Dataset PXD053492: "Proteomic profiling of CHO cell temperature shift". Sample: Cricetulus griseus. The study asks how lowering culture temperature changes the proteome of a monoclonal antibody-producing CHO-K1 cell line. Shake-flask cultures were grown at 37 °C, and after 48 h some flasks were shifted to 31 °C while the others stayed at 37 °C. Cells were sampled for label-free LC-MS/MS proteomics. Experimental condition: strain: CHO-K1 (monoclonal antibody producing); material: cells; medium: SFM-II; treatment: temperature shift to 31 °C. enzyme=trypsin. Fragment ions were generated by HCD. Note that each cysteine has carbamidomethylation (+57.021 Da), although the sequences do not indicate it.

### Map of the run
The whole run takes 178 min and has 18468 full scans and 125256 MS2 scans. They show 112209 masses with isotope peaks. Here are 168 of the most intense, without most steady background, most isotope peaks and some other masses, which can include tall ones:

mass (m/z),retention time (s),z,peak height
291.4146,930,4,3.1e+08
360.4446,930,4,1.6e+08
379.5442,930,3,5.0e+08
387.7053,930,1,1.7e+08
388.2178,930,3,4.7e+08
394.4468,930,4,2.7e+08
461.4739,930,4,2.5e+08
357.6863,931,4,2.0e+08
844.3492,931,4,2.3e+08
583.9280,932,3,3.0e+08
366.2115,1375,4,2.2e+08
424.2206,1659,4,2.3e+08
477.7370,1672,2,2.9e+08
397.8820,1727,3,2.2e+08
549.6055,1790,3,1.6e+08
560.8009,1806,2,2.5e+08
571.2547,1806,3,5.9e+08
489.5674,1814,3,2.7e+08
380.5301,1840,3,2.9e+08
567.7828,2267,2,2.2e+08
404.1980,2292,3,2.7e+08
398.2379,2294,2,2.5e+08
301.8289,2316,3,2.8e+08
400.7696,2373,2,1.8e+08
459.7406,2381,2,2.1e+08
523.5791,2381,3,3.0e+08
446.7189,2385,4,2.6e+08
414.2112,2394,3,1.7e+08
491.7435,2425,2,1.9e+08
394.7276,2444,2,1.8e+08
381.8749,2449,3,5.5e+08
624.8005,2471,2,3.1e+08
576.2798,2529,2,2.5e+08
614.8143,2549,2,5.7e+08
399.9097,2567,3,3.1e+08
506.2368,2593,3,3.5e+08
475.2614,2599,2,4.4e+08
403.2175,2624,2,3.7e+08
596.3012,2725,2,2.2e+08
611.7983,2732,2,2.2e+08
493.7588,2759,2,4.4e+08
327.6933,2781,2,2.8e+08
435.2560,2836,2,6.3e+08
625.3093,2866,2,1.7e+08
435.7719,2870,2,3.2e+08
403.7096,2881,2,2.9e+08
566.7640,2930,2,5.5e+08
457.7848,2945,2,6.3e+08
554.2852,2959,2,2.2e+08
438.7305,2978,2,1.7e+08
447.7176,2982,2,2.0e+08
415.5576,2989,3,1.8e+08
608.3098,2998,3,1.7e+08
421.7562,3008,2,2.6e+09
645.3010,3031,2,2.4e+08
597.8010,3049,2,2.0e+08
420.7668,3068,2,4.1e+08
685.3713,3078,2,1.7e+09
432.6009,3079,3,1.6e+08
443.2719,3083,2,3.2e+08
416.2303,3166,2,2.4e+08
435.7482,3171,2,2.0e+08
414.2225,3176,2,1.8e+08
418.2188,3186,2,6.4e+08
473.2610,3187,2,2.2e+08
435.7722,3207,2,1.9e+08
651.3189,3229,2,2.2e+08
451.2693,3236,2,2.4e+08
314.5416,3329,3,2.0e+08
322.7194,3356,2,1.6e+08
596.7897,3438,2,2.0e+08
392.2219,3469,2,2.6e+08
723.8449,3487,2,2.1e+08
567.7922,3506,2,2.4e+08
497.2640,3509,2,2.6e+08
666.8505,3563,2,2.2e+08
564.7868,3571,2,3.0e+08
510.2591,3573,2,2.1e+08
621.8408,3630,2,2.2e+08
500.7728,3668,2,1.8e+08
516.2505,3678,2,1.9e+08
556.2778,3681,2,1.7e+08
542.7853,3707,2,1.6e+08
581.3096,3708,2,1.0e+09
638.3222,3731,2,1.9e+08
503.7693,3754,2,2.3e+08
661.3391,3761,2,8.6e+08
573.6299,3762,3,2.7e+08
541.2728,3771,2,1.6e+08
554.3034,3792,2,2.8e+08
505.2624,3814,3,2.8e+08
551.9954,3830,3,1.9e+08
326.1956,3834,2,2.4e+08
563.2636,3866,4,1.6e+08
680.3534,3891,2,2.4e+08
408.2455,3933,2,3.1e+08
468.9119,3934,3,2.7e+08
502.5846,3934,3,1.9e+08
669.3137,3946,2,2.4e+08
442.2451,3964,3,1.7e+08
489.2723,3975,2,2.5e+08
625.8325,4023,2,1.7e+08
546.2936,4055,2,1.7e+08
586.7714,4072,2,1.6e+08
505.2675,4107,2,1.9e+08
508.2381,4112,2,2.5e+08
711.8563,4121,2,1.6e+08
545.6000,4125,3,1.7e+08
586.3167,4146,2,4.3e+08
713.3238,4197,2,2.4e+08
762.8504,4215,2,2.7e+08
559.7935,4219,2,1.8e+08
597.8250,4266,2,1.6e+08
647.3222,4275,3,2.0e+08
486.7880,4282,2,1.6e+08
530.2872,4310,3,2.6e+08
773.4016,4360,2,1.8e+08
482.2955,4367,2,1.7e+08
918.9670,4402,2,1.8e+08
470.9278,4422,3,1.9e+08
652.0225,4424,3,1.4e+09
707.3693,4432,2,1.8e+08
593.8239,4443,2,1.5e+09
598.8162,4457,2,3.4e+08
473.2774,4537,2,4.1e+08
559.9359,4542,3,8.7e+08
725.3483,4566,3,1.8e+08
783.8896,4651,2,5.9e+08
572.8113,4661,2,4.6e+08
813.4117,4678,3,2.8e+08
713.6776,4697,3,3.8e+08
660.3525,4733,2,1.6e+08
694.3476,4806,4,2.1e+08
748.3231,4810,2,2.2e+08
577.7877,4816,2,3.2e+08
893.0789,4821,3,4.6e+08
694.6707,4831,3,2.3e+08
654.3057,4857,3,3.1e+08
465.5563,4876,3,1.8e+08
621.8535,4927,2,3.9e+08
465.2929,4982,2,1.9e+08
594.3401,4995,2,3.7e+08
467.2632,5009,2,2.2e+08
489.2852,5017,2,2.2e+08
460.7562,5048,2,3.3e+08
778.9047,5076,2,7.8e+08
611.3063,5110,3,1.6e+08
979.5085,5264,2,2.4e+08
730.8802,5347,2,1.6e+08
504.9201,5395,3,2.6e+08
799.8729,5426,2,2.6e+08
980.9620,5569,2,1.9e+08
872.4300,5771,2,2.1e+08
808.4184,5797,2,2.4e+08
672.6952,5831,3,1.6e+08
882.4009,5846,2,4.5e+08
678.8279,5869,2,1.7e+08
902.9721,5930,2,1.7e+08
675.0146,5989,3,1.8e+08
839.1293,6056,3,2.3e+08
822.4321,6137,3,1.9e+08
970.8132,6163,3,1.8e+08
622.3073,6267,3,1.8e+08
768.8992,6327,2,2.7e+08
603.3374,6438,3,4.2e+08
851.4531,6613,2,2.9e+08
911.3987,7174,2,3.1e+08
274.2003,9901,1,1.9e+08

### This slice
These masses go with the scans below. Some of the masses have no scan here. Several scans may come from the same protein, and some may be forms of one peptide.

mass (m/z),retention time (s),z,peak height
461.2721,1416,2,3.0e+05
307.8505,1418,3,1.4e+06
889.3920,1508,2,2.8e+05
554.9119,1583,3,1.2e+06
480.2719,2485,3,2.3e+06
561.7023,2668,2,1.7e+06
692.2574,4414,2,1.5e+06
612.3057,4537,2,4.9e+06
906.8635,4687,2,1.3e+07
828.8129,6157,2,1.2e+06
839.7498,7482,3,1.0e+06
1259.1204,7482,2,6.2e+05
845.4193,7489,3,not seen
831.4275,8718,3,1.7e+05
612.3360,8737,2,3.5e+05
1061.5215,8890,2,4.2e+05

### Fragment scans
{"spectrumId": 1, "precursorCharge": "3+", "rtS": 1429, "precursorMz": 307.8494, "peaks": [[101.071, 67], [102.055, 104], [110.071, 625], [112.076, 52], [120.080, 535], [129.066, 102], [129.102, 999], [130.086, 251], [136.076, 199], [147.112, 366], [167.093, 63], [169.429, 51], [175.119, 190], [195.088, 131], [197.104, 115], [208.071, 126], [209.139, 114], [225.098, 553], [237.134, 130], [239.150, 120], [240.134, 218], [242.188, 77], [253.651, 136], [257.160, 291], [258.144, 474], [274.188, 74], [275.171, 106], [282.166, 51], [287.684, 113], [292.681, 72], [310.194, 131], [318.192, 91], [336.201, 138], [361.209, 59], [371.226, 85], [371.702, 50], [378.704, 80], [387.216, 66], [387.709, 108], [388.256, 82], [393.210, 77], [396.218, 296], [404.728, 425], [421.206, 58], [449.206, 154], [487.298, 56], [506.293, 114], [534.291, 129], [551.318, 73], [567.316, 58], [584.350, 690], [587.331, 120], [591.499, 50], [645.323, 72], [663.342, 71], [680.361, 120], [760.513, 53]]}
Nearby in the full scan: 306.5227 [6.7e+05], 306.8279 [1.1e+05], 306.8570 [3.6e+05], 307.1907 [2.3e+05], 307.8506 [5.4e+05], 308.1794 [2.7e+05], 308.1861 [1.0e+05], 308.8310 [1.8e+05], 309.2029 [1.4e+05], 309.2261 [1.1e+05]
Peaks accounted for: imm Q at 101.071; imm E at 102.055; y1-H2O at 129.102; y1-NH3 at 130.086; imm Y at 136.076; y1 at 147.112; b2 at 242.188; y2-H2O at 257.160; y2-NH3 at 258.144; y2 at 275.171; b3 at 371.226; y3 at 388.256; y6-NH3²⁺ at 396.218; y6²⁺ at 404.728; internal KEY at 421.206; b4 at 534.291; y4 at 551.318; y5 at 680.361
Peptide: IKEYIQK
Match confidence: 99%
From: Ubiquitin-conjugating enzyme E2 H (Ube2h, A0A8C2MWL1)

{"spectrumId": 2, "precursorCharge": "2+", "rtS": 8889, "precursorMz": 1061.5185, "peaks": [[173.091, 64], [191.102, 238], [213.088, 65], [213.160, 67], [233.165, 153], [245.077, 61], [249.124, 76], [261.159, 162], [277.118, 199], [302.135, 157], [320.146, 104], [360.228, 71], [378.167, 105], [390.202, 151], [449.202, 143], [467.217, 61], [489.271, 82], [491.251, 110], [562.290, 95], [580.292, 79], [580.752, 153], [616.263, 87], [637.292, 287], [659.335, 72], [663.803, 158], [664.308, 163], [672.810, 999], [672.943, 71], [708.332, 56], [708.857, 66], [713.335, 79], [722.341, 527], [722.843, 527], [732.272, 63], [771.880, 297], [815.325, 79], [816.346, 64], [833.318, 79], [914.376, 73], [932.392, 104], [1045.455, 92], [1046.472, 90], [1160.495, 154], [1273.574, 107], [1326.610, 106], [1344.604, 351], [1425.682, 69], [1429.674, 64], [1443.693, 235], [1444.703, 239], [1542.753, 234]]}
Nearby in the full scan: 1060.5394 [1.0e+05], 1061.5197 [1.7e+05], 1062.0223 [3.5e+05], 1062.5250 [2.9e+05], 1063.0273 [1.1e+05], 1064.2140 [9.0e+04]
Peaks accounted for: y2-H2O at 173.091; y2 at 191.102; internal VL at 213.160; internal LF-CO at 233.165; b2 at 245.077; internal FE-CO at 249.124; internal LF at 261.159; internal FE at 277.118; y3-H2O at 302.135; y3 at 320.146; internal VLF at 360.228; internal FET at 378.167; internal LFE at 390.202; y4-H2O at 449.202; y4 at 467.217; internal VLFE at 489.271; internal LFET at 491.251; y5-H2O at 562.290; y5 at 580.292; b10²⁺ at 580.752; b11²⁺ at 637.292; b12-H2O²⁺ at 663.803; b12-NH3²⁺ at 664.308; b12²⁺ at 672.810; b13-H2O²⁺ at 713.335; b13²⁺ at 722.341; b13²⁺+i at 722.843; b6 at 732.272; b14²⁺ at 771.880; b7 at 833.318; b8-H2O at 914.376; b8 at 932.392; b9 at 1045.455; b10 at 1160.495; b11 at 1273.574; b12-H2O at 1326.610; b12 at 1344.604; b13-H2O at 1425.682; b13 at 1443.693; b13+i at 1444.703; b14 at 1542.753
Peptide: EDEDDKTVLDLAVVLFETA
Match confidence: 99%
From: Endoplasmin (Hsp90b1, G3HQM6)

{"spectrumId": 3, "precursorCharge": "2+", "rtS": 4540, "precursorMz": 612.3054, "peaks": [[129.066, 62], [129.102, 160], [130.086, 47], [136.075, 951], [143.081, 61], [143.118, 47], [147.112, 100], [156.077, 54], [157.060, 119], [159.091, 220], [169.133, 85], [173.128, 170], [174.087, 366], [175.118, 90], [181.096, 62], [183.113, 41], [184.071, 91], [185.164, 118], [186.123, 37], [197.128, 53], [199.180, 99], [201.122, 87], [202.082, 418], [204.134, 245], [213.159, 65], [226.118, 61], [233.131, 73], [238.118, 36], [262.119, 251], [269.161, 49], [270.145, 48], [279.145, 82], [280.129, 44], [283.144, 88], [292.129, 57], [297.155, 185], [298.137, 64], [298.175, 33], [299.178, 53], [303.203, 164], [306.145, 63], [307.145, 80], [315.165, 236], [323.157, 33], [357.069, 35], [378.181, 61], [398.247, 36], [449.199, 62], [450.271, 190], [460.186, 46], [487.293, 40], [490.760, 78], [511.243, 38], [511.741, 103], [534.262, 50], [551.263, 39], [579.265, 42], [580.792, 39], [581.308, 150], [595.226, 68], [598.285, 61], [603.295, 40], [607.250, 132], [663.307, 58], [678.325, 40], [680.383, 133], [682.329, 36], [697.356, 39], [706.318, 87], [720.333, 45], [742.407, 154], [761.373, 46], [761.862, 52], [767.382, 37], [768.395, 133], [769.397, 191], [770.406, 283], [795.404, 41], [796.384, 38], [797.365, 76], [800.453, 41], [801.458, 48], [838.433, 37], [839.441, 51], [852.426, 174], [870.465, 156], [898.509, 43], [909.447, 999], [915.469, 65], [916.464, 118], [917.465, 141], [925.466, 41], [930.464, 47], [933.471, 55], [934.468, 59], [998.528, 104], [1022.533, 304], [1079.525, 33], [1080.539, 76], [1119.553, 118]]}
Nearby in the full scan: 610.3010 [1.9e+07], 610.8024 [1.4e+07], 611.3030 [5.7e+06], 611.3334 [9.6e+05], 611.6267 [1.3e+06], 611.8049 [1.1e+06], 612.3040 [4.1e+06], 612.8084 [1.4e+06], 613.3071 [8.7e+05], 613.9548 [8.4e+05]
Peaks accounted for: y1-H2O at 129.102; y1-NH3 at 130.086; y1 at 147.112; a2 at 174.087; b2-H2O at 184.071; y2-H2O at 186.123; b2 at 202.082; y2 at 204.134; b3-H2O at 297.155; b3-NH3 at 298.137; y3 at 303.203; b3 at 315.165; internal VMF at 378.181; y4 at 450.271; y5 at 581.308; p-H2O²⁺ at 603.295; y6 at 680.383; y7 at 795.404; y8 at 852.426; y9 at 909.447; y10 at 1022.533
Peptide: NSLGGDVMFVGK
Match confidence: 99%
From: 5'-3' exoribonuclease (Xrn2, A0A9J7JRX3)

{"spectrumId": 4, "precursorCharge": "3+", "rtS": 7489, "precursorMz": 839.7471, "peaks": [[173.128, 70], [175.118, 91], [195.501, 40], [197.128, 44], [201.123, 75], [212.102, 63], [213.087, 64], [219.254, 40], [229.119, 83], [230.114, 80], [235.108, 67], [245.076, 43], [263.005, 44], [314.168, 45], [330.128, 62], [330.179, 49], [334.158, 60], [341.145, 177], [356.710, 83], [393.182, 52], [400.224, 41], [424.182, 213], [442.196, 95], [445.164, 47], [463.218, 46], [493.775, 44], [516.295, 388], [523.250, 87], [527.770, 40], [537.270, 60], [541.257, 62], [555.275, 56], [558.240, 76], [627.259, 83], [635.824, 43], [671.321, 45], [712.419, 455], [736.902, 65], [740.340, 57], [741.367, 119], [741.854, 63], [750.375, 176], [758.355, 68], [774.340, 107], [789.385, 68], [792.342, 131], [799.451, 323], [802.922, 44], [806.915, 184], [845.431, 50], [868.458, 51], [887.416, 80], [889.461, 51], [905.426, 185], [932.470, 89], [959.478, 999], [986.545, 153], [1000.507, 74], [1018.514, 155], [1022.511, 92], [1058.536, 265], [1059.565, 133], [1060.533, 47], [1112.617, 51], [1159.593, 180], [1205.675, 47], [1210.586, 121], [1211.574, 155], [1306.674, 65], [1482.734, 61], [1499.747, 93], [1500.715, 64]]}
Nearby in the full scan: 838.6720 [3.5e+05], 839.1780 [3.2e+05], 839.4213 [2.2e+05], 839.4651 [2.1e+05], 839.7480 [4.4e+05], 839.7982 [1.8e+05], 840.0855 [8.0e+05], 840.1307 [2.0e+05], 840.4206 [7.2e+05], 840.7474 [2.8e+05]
Peaks accounted for: internal SL-CO at 173.128; y1 at 175.118; internal PV at 197.128; internal SL at 201.123; internal QT-H2O at 212.102; internal PD at 213.087; internal LD at 229.119; internal QT at 230.114; b2 at 235.108; internal DE at 245.076; internal EEA at 330.128; b3-H2O at 330.179; internal PDQ at 341.145; y6²⁺ at 356.710; y7²⁺ at 400.224; internal PDQT at 442.196; b4 at 463.218; y4 at 516.295; y11-NH3²⁺ at 635.824; y6 at 712.419; y13-H2O²⁺ at 741.367; y13-NH3²⁺ at 741.854; y13²⁺ at 750.375; b7-H2O at 774.340; b7 at 792.342; y7 at 799.451; y14²⁺ at 806.915; b8-H2O at 887.416; b8 at 905.426; y8 at 959.478; b9-H2O at 1000.507; b9 at 1018.514; y9 at 1058.536; y10 at 1159.593; y13 at 1499.747
Peptide: FSLDEEAILPDQTVCSPVPMLR
Match confidence: 99%
From: 5'-3' exoribonuclease (Xrn2, A0A9J7JRX3)

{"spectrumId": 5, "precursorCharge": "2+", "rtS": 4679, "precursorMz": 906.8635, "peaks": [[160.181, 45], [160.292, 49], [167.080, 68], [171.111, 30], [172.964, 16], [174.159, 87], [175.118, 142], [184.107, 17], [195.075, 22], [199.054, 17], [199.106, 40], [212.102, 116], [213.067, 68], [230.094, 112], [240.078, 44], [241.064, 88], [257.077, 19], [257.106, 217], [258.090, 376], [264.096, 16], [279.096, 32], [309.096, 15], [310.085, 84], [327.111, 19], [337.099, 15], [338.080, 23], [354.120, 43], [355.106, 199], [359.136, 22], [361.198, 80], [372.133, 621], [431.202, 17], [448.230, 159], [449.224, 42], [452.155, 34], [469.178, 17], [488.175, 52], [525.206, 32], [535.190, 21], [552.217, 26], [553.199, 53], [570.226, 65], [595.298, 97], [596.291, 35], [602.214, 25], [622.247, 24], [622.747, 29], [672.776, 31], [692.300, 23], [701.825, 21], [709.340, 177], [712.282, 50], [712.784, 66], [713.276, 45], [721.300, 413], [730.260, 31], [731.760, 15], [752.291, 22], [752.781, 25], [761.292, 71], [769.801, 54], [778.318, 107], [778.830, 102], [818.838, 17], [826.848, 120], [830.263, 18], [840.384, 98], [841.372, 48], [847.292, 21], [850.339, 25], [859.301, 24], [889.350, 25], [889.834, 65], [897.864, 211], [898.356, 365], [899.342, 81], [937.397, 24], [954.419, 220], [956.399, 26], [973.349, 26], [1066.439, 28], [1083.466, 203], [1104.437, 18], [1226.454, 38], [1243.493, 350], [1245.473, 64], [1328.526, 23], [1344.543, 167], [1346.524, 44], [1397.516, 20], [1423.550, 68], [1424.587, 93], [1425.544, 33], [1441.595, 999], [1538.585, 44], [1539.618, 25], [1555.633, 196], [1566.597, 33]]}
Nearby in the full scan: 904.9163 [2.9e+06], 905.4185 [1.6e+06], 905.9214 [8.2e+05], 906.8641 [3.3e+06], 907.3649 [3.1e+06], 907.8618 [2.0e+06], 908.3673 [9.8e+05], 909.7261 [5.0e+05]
Peaks accounted for: internal PT-CO at 171.111; y1 at 175.118; internal PN-CO at 184.107; internal PT at 199.106; internal PN at 212.102; a2 at 230.094; b2-H2O at 240.078; b2 at 258.090; b3-H2O at 354.120; b3-NH3 at 355.106; internal PTC at 359.136; y2 at 361.198; b3 at 372.133; y3-NH3 at 431.202; y3 at 448.230; b4-NH3 at 452.155; b5-H2O at 552.217; b5-NH3 at 553.199; b5 at 570.226; y4 at 595.298; y9²⁺ at 622.247; y9²⁺+i at 622.747; y10²⁺ at 672.776; y5 at 709.340; y11-NH3²⁺ at 712.784; y11²⁺ at 721.300; b6 at 730.260; y12-NH3²⁺ at 769.801; y12²⁺ at 778.318; y13²⁺ at 826.848; y6 at 840.384; b7 at 859.301; p-H2O²⁺ at 897.864; p-NH3²⁺ at 898.356; y7-NH3 at 937.397; y7 at 954.419; b8 at 973.349; y8-NH3 at 1066.439; y8 at 1083.466; y9-NH3 at 1226.454; y9 at 1243.493; y10 at 1344.543; y11 at 1441.595; y12 at 1555.633
Peptide: CPNPTCENMNFSWR
Match confidence: 99%
From: RNA-binding protein FUS (Fus, A0A061I8T7)

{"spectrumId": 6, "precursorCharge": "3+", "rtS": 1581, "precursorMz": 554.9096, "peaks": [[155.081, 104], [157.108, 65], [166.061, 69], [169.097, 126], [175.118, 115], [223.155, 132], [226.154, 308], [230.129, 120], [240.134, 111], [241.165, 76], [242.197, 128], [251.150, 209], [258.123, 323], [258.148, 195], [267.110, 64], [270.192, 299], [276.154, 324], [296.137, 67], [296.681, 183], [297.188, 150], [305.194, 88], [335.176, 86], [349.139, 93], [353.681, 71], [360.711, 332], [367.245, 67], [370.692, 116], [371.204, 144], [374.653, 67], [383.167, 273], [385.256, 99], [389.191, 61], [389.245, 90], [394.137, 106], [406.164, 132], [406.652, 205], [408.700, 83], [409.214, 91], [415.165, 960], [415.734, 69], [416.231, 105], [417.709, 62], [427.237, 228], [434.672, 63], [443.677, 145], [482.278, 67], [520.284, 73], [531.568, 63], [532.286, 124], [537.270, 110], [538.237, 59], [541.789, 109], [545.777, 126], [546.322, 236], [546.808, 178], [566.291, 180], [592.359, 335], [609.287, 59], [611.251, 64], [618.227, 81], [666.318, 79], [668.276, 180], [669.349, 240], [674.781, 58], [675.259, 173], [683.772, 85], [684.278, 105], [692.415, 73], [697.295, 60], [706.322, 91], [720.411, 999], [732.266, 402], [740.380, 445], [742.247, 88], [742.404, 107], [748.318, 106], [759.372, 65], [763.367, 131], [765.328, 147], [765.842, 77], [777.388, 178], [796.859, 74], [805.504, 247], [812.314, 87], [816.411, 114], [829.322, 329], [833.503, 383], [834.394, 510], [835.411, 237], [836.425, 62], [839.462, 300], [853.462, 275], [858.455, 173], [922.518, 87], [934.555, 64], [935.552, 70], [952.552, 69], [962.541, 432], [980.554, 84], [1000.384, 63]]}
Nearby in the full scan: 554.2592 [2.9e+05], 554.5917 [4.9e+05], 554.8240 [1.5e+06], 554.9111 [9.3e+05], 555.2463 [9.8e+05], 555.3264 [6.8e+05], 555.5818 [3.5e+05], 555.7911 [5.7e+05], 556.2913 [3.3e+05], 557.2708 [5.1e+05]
Peaks accounted for: b2 at 169.097; b3 at 297.188; y9-CH4SO²⁺ at 383.167; b9²⁺ at 389.191; y4 at 394.137; y9-H2O²⁺ at 406.164; y9-NH3²⁺ at 406.652; b10-H2O²⁺ at 408.700; y9²⁺ at 415.165; b10²⁺ at 417.709; y10-H2O²⁺ at 434.672; y10²⁺ at 443.677; b6 at 566.291; y7-CH4SO at 611.251; y6 at 618.227; y8-CH4SO at 668.276; y16²⁺ at 683.772; y16²⁺+i at 684.278; y8 at 732.266; b9-H2O at 759.372; y9-CH4SO at 765.328; b18²⁺ at 765.842; b9 at 777.388; y9 at 829.322; y12 at 1000.384
Peptide: APKPDGPGGGPGGSHM[Oxidation]GGN
Match confidence: 99%
From: RNA-binding protein FUS (Fus, A0A061I8T7)

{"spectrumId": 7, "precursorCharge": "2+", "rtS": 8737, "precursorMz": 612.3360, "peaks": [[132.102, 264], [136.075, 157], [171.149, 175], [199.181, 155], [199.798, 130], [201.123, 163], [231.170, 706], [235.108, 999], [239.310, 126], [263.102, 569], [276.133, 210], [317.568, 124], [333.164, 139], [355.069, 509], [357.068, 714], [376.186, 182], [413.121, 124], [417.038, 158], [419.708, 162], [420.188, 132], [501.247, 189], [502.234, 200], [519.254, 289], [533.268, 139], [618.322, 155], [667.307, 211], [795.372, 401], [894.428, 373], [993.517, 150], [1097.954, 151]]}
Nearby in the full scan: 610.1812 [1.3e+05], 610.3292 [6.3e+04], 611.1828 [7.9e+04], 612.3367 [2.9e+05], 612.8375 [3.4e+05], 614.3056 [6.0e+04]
Peaks accounted for: y1 at 132.102; imm Y at 136.075; y2 at 231.170; b8 at 993.517
Peptide: DTMYILKQVL
Match confidence: 25%
From: Uncharacterized protein (I79_005924, G3H6G5), if the peptide is right

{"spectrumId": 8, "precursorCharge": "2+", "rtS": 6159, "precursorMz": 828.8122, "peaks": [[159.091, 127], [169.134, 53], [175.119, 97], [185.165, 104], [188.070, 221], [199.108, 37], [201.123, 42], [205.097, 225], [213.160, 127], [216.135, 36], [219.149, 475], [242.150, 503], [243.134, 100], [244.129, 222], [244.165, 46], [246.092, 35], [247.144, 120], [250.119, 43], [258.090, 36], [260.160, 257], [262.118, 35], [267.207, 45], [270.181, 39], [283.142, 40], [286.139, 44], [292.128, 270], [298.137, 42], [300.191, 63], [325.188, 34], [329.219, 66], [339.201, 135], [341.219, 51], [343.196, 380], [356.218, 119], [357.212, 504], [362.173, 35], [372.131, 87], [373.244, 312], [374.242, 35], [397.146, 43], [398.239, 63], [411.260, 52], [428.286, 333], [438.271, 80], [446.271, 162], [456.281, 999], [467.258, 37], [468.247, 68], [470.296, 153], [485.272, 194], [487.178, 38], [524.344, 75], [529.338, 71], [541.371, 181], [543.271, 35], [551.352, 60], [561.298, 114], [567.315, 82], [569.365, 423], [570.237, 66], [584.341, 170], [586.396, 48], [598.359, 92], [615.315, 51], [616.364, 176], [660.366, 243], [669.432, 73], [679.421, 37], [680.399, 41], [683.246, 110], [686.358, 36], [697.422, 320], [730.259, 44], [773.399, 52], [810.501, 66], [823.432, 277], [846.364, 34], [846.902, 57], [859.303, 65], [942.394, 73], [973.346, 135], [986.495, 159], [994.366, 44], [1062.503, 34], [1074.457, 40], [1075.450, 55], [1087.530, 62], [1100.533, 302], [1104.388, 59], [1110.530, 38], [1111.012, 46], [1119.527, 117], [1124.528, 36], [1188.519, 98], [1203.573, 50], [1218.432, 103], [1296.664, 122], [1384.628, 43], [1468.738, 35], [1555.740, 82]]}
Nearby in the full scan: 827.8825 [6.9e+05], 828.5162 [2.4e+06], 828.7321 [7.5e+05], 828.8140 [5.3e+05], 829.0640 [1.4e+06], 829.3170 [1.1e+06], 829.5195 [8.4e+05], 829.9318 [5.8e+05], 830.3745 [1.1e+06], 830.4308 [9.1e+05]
Relative to scan 5, the neutral mass is about 156.10 Da lighter. Shared peaks include scan 5's b2, b3, b5, b6, b7 and b8. Moved by the same mass: that scan's y2 to 205.097 (y1 here), y3 to 292.128 (y2 here).
Peaks accounted for: imm W at 159.091; y1 at 205.097; b2 at 258.090; y2 at 292.128; b3 at 372.131; b5 at 570.237; b6 at 730.259; b7 at 859.303; b8 at 973.346; b9 at 1104.388; b10 at 1218.432
Peptide: CPNPTCENMNFSW
Match confidence: 90%
From: RNA-binding protein FUS (Fus, A0A061I8T7)

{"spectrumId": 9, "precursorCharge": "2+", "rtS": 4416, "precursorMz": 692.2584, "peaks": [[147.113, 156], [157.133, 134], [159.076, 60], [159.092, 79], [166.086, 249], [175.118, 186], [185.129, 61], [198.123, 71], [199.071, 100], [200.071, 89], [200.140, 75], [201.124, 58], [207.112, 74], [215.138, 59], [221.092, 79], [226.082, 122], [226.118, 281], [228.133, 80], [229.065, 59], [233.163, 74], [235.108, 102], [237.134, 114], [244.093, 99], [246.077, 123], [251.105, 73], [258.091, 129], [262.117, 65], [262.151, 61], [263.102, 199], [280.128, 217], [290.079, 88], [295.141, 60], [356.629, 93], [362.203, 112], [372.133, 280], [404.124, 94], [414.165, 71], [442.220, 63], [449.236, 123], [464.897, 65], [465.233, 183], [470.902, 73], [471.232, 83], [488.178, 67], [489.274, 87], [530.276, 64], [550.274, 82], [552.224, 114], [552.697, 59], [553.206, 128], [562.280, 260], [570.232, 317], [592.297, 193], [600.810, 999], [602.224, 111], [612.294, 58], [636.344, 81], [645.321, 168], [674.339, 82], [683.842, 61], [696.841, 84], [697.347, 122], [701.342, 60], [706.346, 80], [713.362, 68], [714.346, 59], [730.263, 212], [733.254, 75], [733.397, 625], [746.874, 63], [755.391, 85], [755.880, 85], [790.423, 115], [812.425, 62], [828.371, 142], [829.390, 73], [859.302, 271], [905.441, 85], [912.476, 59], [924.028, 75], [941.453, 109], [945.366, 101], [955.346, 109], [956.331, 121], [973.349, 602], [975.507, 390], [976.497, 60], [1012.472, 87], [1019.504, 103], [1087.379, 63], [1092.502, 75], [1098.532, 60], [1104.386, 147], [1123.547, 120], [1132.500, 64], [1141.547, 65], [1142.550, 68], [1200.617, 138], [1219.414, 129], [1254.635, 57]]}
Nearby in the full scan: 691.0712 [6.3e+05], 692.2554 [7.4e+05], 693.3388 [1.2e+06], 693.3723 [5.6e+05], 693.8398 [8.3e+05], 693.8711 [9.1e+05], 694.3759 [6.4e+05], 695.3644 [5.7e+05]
Compared with scan 8, this peptide measures about 273.11 Da lighter. Shared peaks include that scan's b2, b3, b5, b6, b7, b8 and b9.
Peaks accounted for: y1 at 166.086; b2 at 258.091; y2-H2O at 262.117; y2-NH3 at 263.102; y2 at 280.128; b3 at 372.133; internal CEN at 404.124; internal PTCE at 488.178; b5-H2O at 552.224; b5-NH3 at 553.206; b5 at 570.232; internal PTCEN at 602.224; b6 at 730.263; b7 at 859.302; b8 at 973.349; b9 at 1104.386
Peptide: CPNPTCENMNF
Match confidence: 98%
From: RNA-binding protein FUS (Fus, A0A061I8T7)

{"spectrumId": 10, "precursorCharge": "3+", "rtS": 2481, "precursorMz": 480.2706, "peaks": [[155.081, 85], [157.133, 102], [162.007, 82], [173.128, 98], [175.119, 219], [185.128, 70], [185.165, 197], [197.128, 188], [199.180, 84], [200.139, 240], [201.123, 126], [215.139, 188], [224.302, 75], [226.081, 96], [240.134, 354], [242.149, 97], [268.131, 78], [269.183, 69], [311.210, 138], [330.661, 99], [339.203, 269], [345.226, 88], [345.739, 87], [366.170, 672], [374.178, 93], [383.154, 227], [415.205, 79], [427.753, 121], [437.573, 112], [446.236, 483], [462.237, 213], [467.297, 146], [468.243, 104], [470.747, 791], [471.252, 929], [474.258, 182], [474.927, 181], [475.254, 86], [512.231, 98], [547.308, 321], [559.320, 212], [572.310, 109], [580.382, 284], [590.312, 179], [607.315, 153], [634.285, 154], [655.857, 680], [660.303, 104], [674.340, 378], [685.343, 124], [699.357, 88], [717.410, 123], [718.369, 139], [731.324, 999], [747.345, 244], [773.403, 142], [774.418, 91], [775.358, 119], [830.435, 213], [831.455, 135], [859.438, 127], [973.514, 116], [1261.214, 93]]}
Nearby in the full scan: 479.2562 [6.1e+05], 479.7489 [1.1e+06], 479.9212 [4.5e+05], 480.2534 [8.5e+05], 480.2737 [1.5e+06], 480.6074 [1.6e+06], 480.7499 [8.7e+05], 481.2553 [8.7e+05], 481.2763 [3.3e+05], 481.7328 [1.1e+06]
Peaks accounted for: internal PAA at 240.134; internal AAV at 242.149; internal PAAV at 339.203; b7-H2O²⁺ at 345.739; y6²⁺ at 366.170; y12³⁺ at 437.573; y3 at 462.237; b5 at 467.297; b6 at 580.382; y5 at 634.285; y12²⁺ at 655.857; y6 at 731.324; y7 at 859.438
Peptide: KPAAVLKPGDWEK
Match confidence: 99%
From: 5'-3' exoribonuclease (Xrn2, A0A9J7JRX3)

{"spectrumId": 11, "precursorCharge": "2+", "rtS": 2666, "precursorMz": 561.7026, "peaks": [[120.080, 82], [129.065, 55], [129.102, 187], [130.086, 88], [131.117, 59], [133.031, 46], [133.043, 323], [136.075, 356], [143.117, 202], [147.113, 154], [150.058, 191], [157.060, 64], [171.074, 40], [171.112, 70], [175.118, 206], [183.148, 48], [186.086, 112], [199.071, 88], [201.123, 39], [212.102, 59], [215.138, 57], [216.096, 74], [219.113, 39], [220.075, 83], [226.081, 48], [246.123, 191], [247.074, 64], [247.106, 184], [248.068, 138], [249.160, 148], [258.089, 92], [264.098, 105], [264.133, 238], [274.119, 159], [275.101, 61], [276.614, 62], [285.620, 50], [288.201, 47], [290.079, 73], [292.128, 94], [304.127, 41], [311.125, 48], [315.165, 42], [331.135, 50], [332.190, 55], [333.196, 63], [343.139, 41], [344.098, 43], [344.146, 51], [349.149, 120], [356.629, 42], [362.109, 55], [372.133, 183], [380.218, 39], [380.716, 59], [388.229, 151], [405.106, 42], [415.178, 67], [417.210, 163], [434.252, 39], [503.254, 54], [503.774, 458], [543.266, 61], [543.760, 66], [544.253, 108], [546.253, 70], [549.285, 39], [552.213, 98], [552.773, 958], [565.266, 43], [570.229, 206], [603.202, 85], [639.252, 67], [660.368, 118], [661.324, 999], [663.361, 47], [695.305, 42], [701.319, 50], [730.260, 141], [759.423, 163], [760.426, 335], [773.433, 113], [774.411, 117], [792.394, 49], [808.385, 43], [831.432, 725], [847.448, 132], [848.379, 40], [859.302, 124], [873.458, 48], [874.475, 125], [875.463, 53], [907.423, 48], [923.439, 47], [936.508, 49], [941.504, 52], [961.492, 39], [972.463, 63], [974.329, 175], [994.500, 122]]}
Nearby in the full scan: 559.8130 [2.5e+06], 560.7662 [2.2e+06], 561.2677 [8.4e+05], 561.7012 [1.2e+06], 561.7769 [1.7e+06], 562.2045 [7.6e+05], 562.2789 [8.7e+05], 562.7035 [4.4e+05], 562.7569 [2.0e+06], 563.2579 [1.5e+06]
Compared with scan 9, the neutral mass is about 261.11 Da lighter. Shared peaks include scan 9's b2, b3, b5, b6 and b7.
Peaks accounted for: a1 at 133.043; y1 at 150.058; y2-NH3 at 247.074; b2 at 258.089; y2 at 264.098; b3 at 372.133; b5 at 570.229; b6 at 730.260; b7 at 859.302
Peptide: CPNPTCENM
Match confidence: 80%
From: RNA-binding protein FUS (Fus, A0A061I8T7), if the peptide is right

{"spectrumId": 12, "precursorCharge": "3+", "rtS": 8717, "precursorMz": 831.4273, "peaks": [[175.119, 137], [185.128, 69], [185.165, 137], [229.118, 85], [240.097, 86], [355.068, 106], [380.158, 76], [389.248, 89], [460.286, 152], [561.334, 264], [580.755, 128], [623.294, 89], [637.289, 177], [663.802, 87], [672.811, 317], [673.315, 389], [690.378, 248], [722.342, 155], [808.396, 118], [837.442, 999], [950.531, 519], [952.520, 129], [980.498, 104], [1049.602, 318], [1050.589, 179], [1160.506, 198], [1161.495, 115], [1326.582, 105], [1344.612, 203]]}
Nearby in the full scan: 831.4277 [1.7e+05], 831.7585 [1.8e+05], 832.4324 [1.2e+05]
Relative to scan 2, the neutral mass is about 370.24 Da heavier. Recurring here: scan 2's b10, b10²⁺, b11²⁺, b12, b12²⁺ and b13²⁺. Shifted by that mass: scan 2's y2 to 561.334 (y5 here), y3 to 690.378 (y6 here), y4 to 837.442 (y7 here), y5 to 950.531 (y8 here).
Peaks accounted for: y1 at 175.119; internal LA at 185.128; internal LD at 229.118; y3 at 389.248; y4 at 460.286; y5 at 561.334; b10²⁺ at 580.755; b11²⁺ at 637.289; b12-H2O²⁺ at 663.802; b12²⁺ at 672.811; b12²⁺+i at 673.315; y6 at 690.378; b13²⁺ at 722.342; y7 at 837.442; y8 at 950.531; y9 at 1049.602; b10 at 1160.506; b12-H2O at 1326.582; b12 at 1344.612
Peptide: EDEDDKTVLDLAVVLFETATLR
Match confidence: 99%
From: Endoplasmin (Hsp90b1, G3HQM6)

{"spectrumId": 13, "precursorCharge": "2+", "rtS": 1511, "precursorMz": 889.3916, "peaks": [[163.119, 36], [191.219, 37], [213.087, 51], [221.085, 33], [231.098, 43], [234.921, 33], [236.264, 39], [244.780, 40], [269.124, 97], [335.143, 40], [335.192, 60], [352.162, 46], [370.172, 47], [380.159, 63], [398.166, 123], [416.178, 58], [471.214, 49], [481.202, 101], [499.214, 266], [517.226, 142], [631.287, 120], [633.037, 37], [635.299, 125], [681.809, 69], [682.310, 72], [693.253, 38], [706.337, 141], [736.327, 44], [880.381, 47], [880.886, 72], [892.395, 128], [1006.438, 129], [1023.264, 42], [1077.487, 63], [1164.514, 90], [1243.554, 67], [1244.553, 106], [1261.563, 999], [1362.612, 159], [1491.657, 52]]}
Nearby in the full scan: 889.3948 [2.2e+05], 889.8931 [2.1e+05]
Peaks accounted for: internal TE-H2O at 213.087; internal TE at 231.098; b4-H2O at 269.124; y3 at 335.192; internal PSAN at 370.172; b5-H2O at 398.166; b5 at 416.178; b6-H2O at 499.214; b6 at 517.226; y14²⁺ at 631.287; y7 at 635.299; y15²⁺ at 681.809; y15²⁺+i at 682.310; y8 at 706.337; p-NH3²⁺ at 880.886; y10 at 892.395; y11 at 1006.438; y12 at 1077.487; y13 at 1164.514; y14-H2O at 1243.554; y14 at 1261.563; y15 at 1362.612; y16 at 1491.657
Peptide: AGGTETPSANGEAGGGESTK
Match confidence: 99%
From: DnaJ heat shock protein family (Hsp40) member B12 (Dnajb12, G3HJ29)

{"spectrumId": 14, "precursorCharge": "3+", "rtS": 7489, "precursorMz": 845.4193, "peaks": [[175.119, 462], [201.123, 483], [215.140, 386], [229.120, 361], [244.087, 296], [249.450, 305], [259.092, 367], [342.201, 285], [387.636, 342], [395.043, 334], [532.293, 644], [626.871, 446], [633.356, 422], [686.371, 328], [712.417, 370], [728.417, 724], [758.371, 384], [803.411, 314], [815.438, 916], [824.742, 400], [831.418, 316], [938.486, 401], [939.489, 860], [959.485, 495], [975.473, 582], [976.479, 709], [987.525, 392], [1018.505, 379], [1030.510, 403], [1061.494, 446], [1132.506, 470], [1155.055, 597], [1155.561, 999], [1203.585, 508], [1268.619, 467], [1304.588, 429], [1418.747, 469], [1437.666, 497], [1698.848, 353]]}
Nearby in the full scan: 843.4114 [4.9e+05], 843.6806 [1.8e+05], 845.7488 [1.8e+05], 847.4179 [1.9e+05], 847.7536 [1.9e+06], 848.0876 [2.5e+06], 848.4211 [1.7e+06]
Peaks accounted for: y1 at 175.119; y4 at 532.293; y6 at 728.417; y13²⁺ at 758.371; y7 at 815.438; y8 at 975.473; y8+i at 976.479; b9 at 1018.505
Peptide: FSLDEEAILPDQTVCSPVPM[Oxidation]LR with an M+1 precursor
Match confidence: 85%
From: 5'-3' exoribonuclease (Xrn2, A0A9J7JRX3)

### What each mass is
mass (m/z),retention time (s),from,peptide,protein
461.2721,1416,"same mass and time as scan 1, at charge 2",IKEYIQK,Ube2h
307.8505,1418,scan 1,IKEYIQK,Ube2h
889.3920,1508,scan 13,AGGTETPSANGEAGGGESTK,Dnajb12
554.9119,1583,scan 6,APKPDGPGGGPGGSHM[Oxidation]GGN,Fus
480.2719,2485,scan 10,KPAAVLKPGDWEK,Xrn2
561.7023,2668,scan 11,CPNPTCENM (uncertain),"Fus, if the peptide is right"
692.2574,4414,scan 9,CPNPTCENMNF,Fus
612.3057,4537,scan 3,NSLGGDVMFVGK,Xrn2
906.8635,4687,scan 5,CPNPTCENMNFSWR,Fus
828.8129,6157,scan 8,CPNPTCENMNFSW,Fus
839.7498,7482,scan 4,FSLDEEAILPDQTVCSPVPMLR,Xrn2
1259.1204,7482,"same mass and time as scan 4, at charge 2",FSLDEEAILPDQTVCSPVPMLR,Xrn2
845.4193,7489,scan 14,FSLDEEAILPDQTVCSPVPM[Oxidation]LR with an M+1 precursor,Xrn2
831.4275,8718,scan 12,EDEDDKTVLDLAVVLFETATLR,Hsp90b1
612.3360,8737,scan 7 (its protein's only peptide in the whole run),DTMYILKQVL (only a guess),"Uncharacterized protein (G3H6G5), if the peptide is right (rests on one peptide)"
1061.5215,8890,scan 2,EDEDDKTVLDLAVVLFETA,Hsp90b1

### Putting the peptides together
- Scans 2 and 12: 2 peptides of Endoplasmin (Hsp90b1, G3HQM6). These scans cover residues 703-724 of its 803 residues.
- Scans 3, 4, 10 and 14: 3 peptides of 5'-3' exoribonuclease (Xrn2, A0A9J7JRX3). These scans cover residues 675-686, 720-741 and 774-786 of its 948 residues.
- Scans 5, 6, 8 and 9: 4 peptides of RNA-binding protein FUS (Fus, A0A061I8T7). These scans cover residues 420-433 and 441-459 of its 517 residues. Scan 11 may belong here too.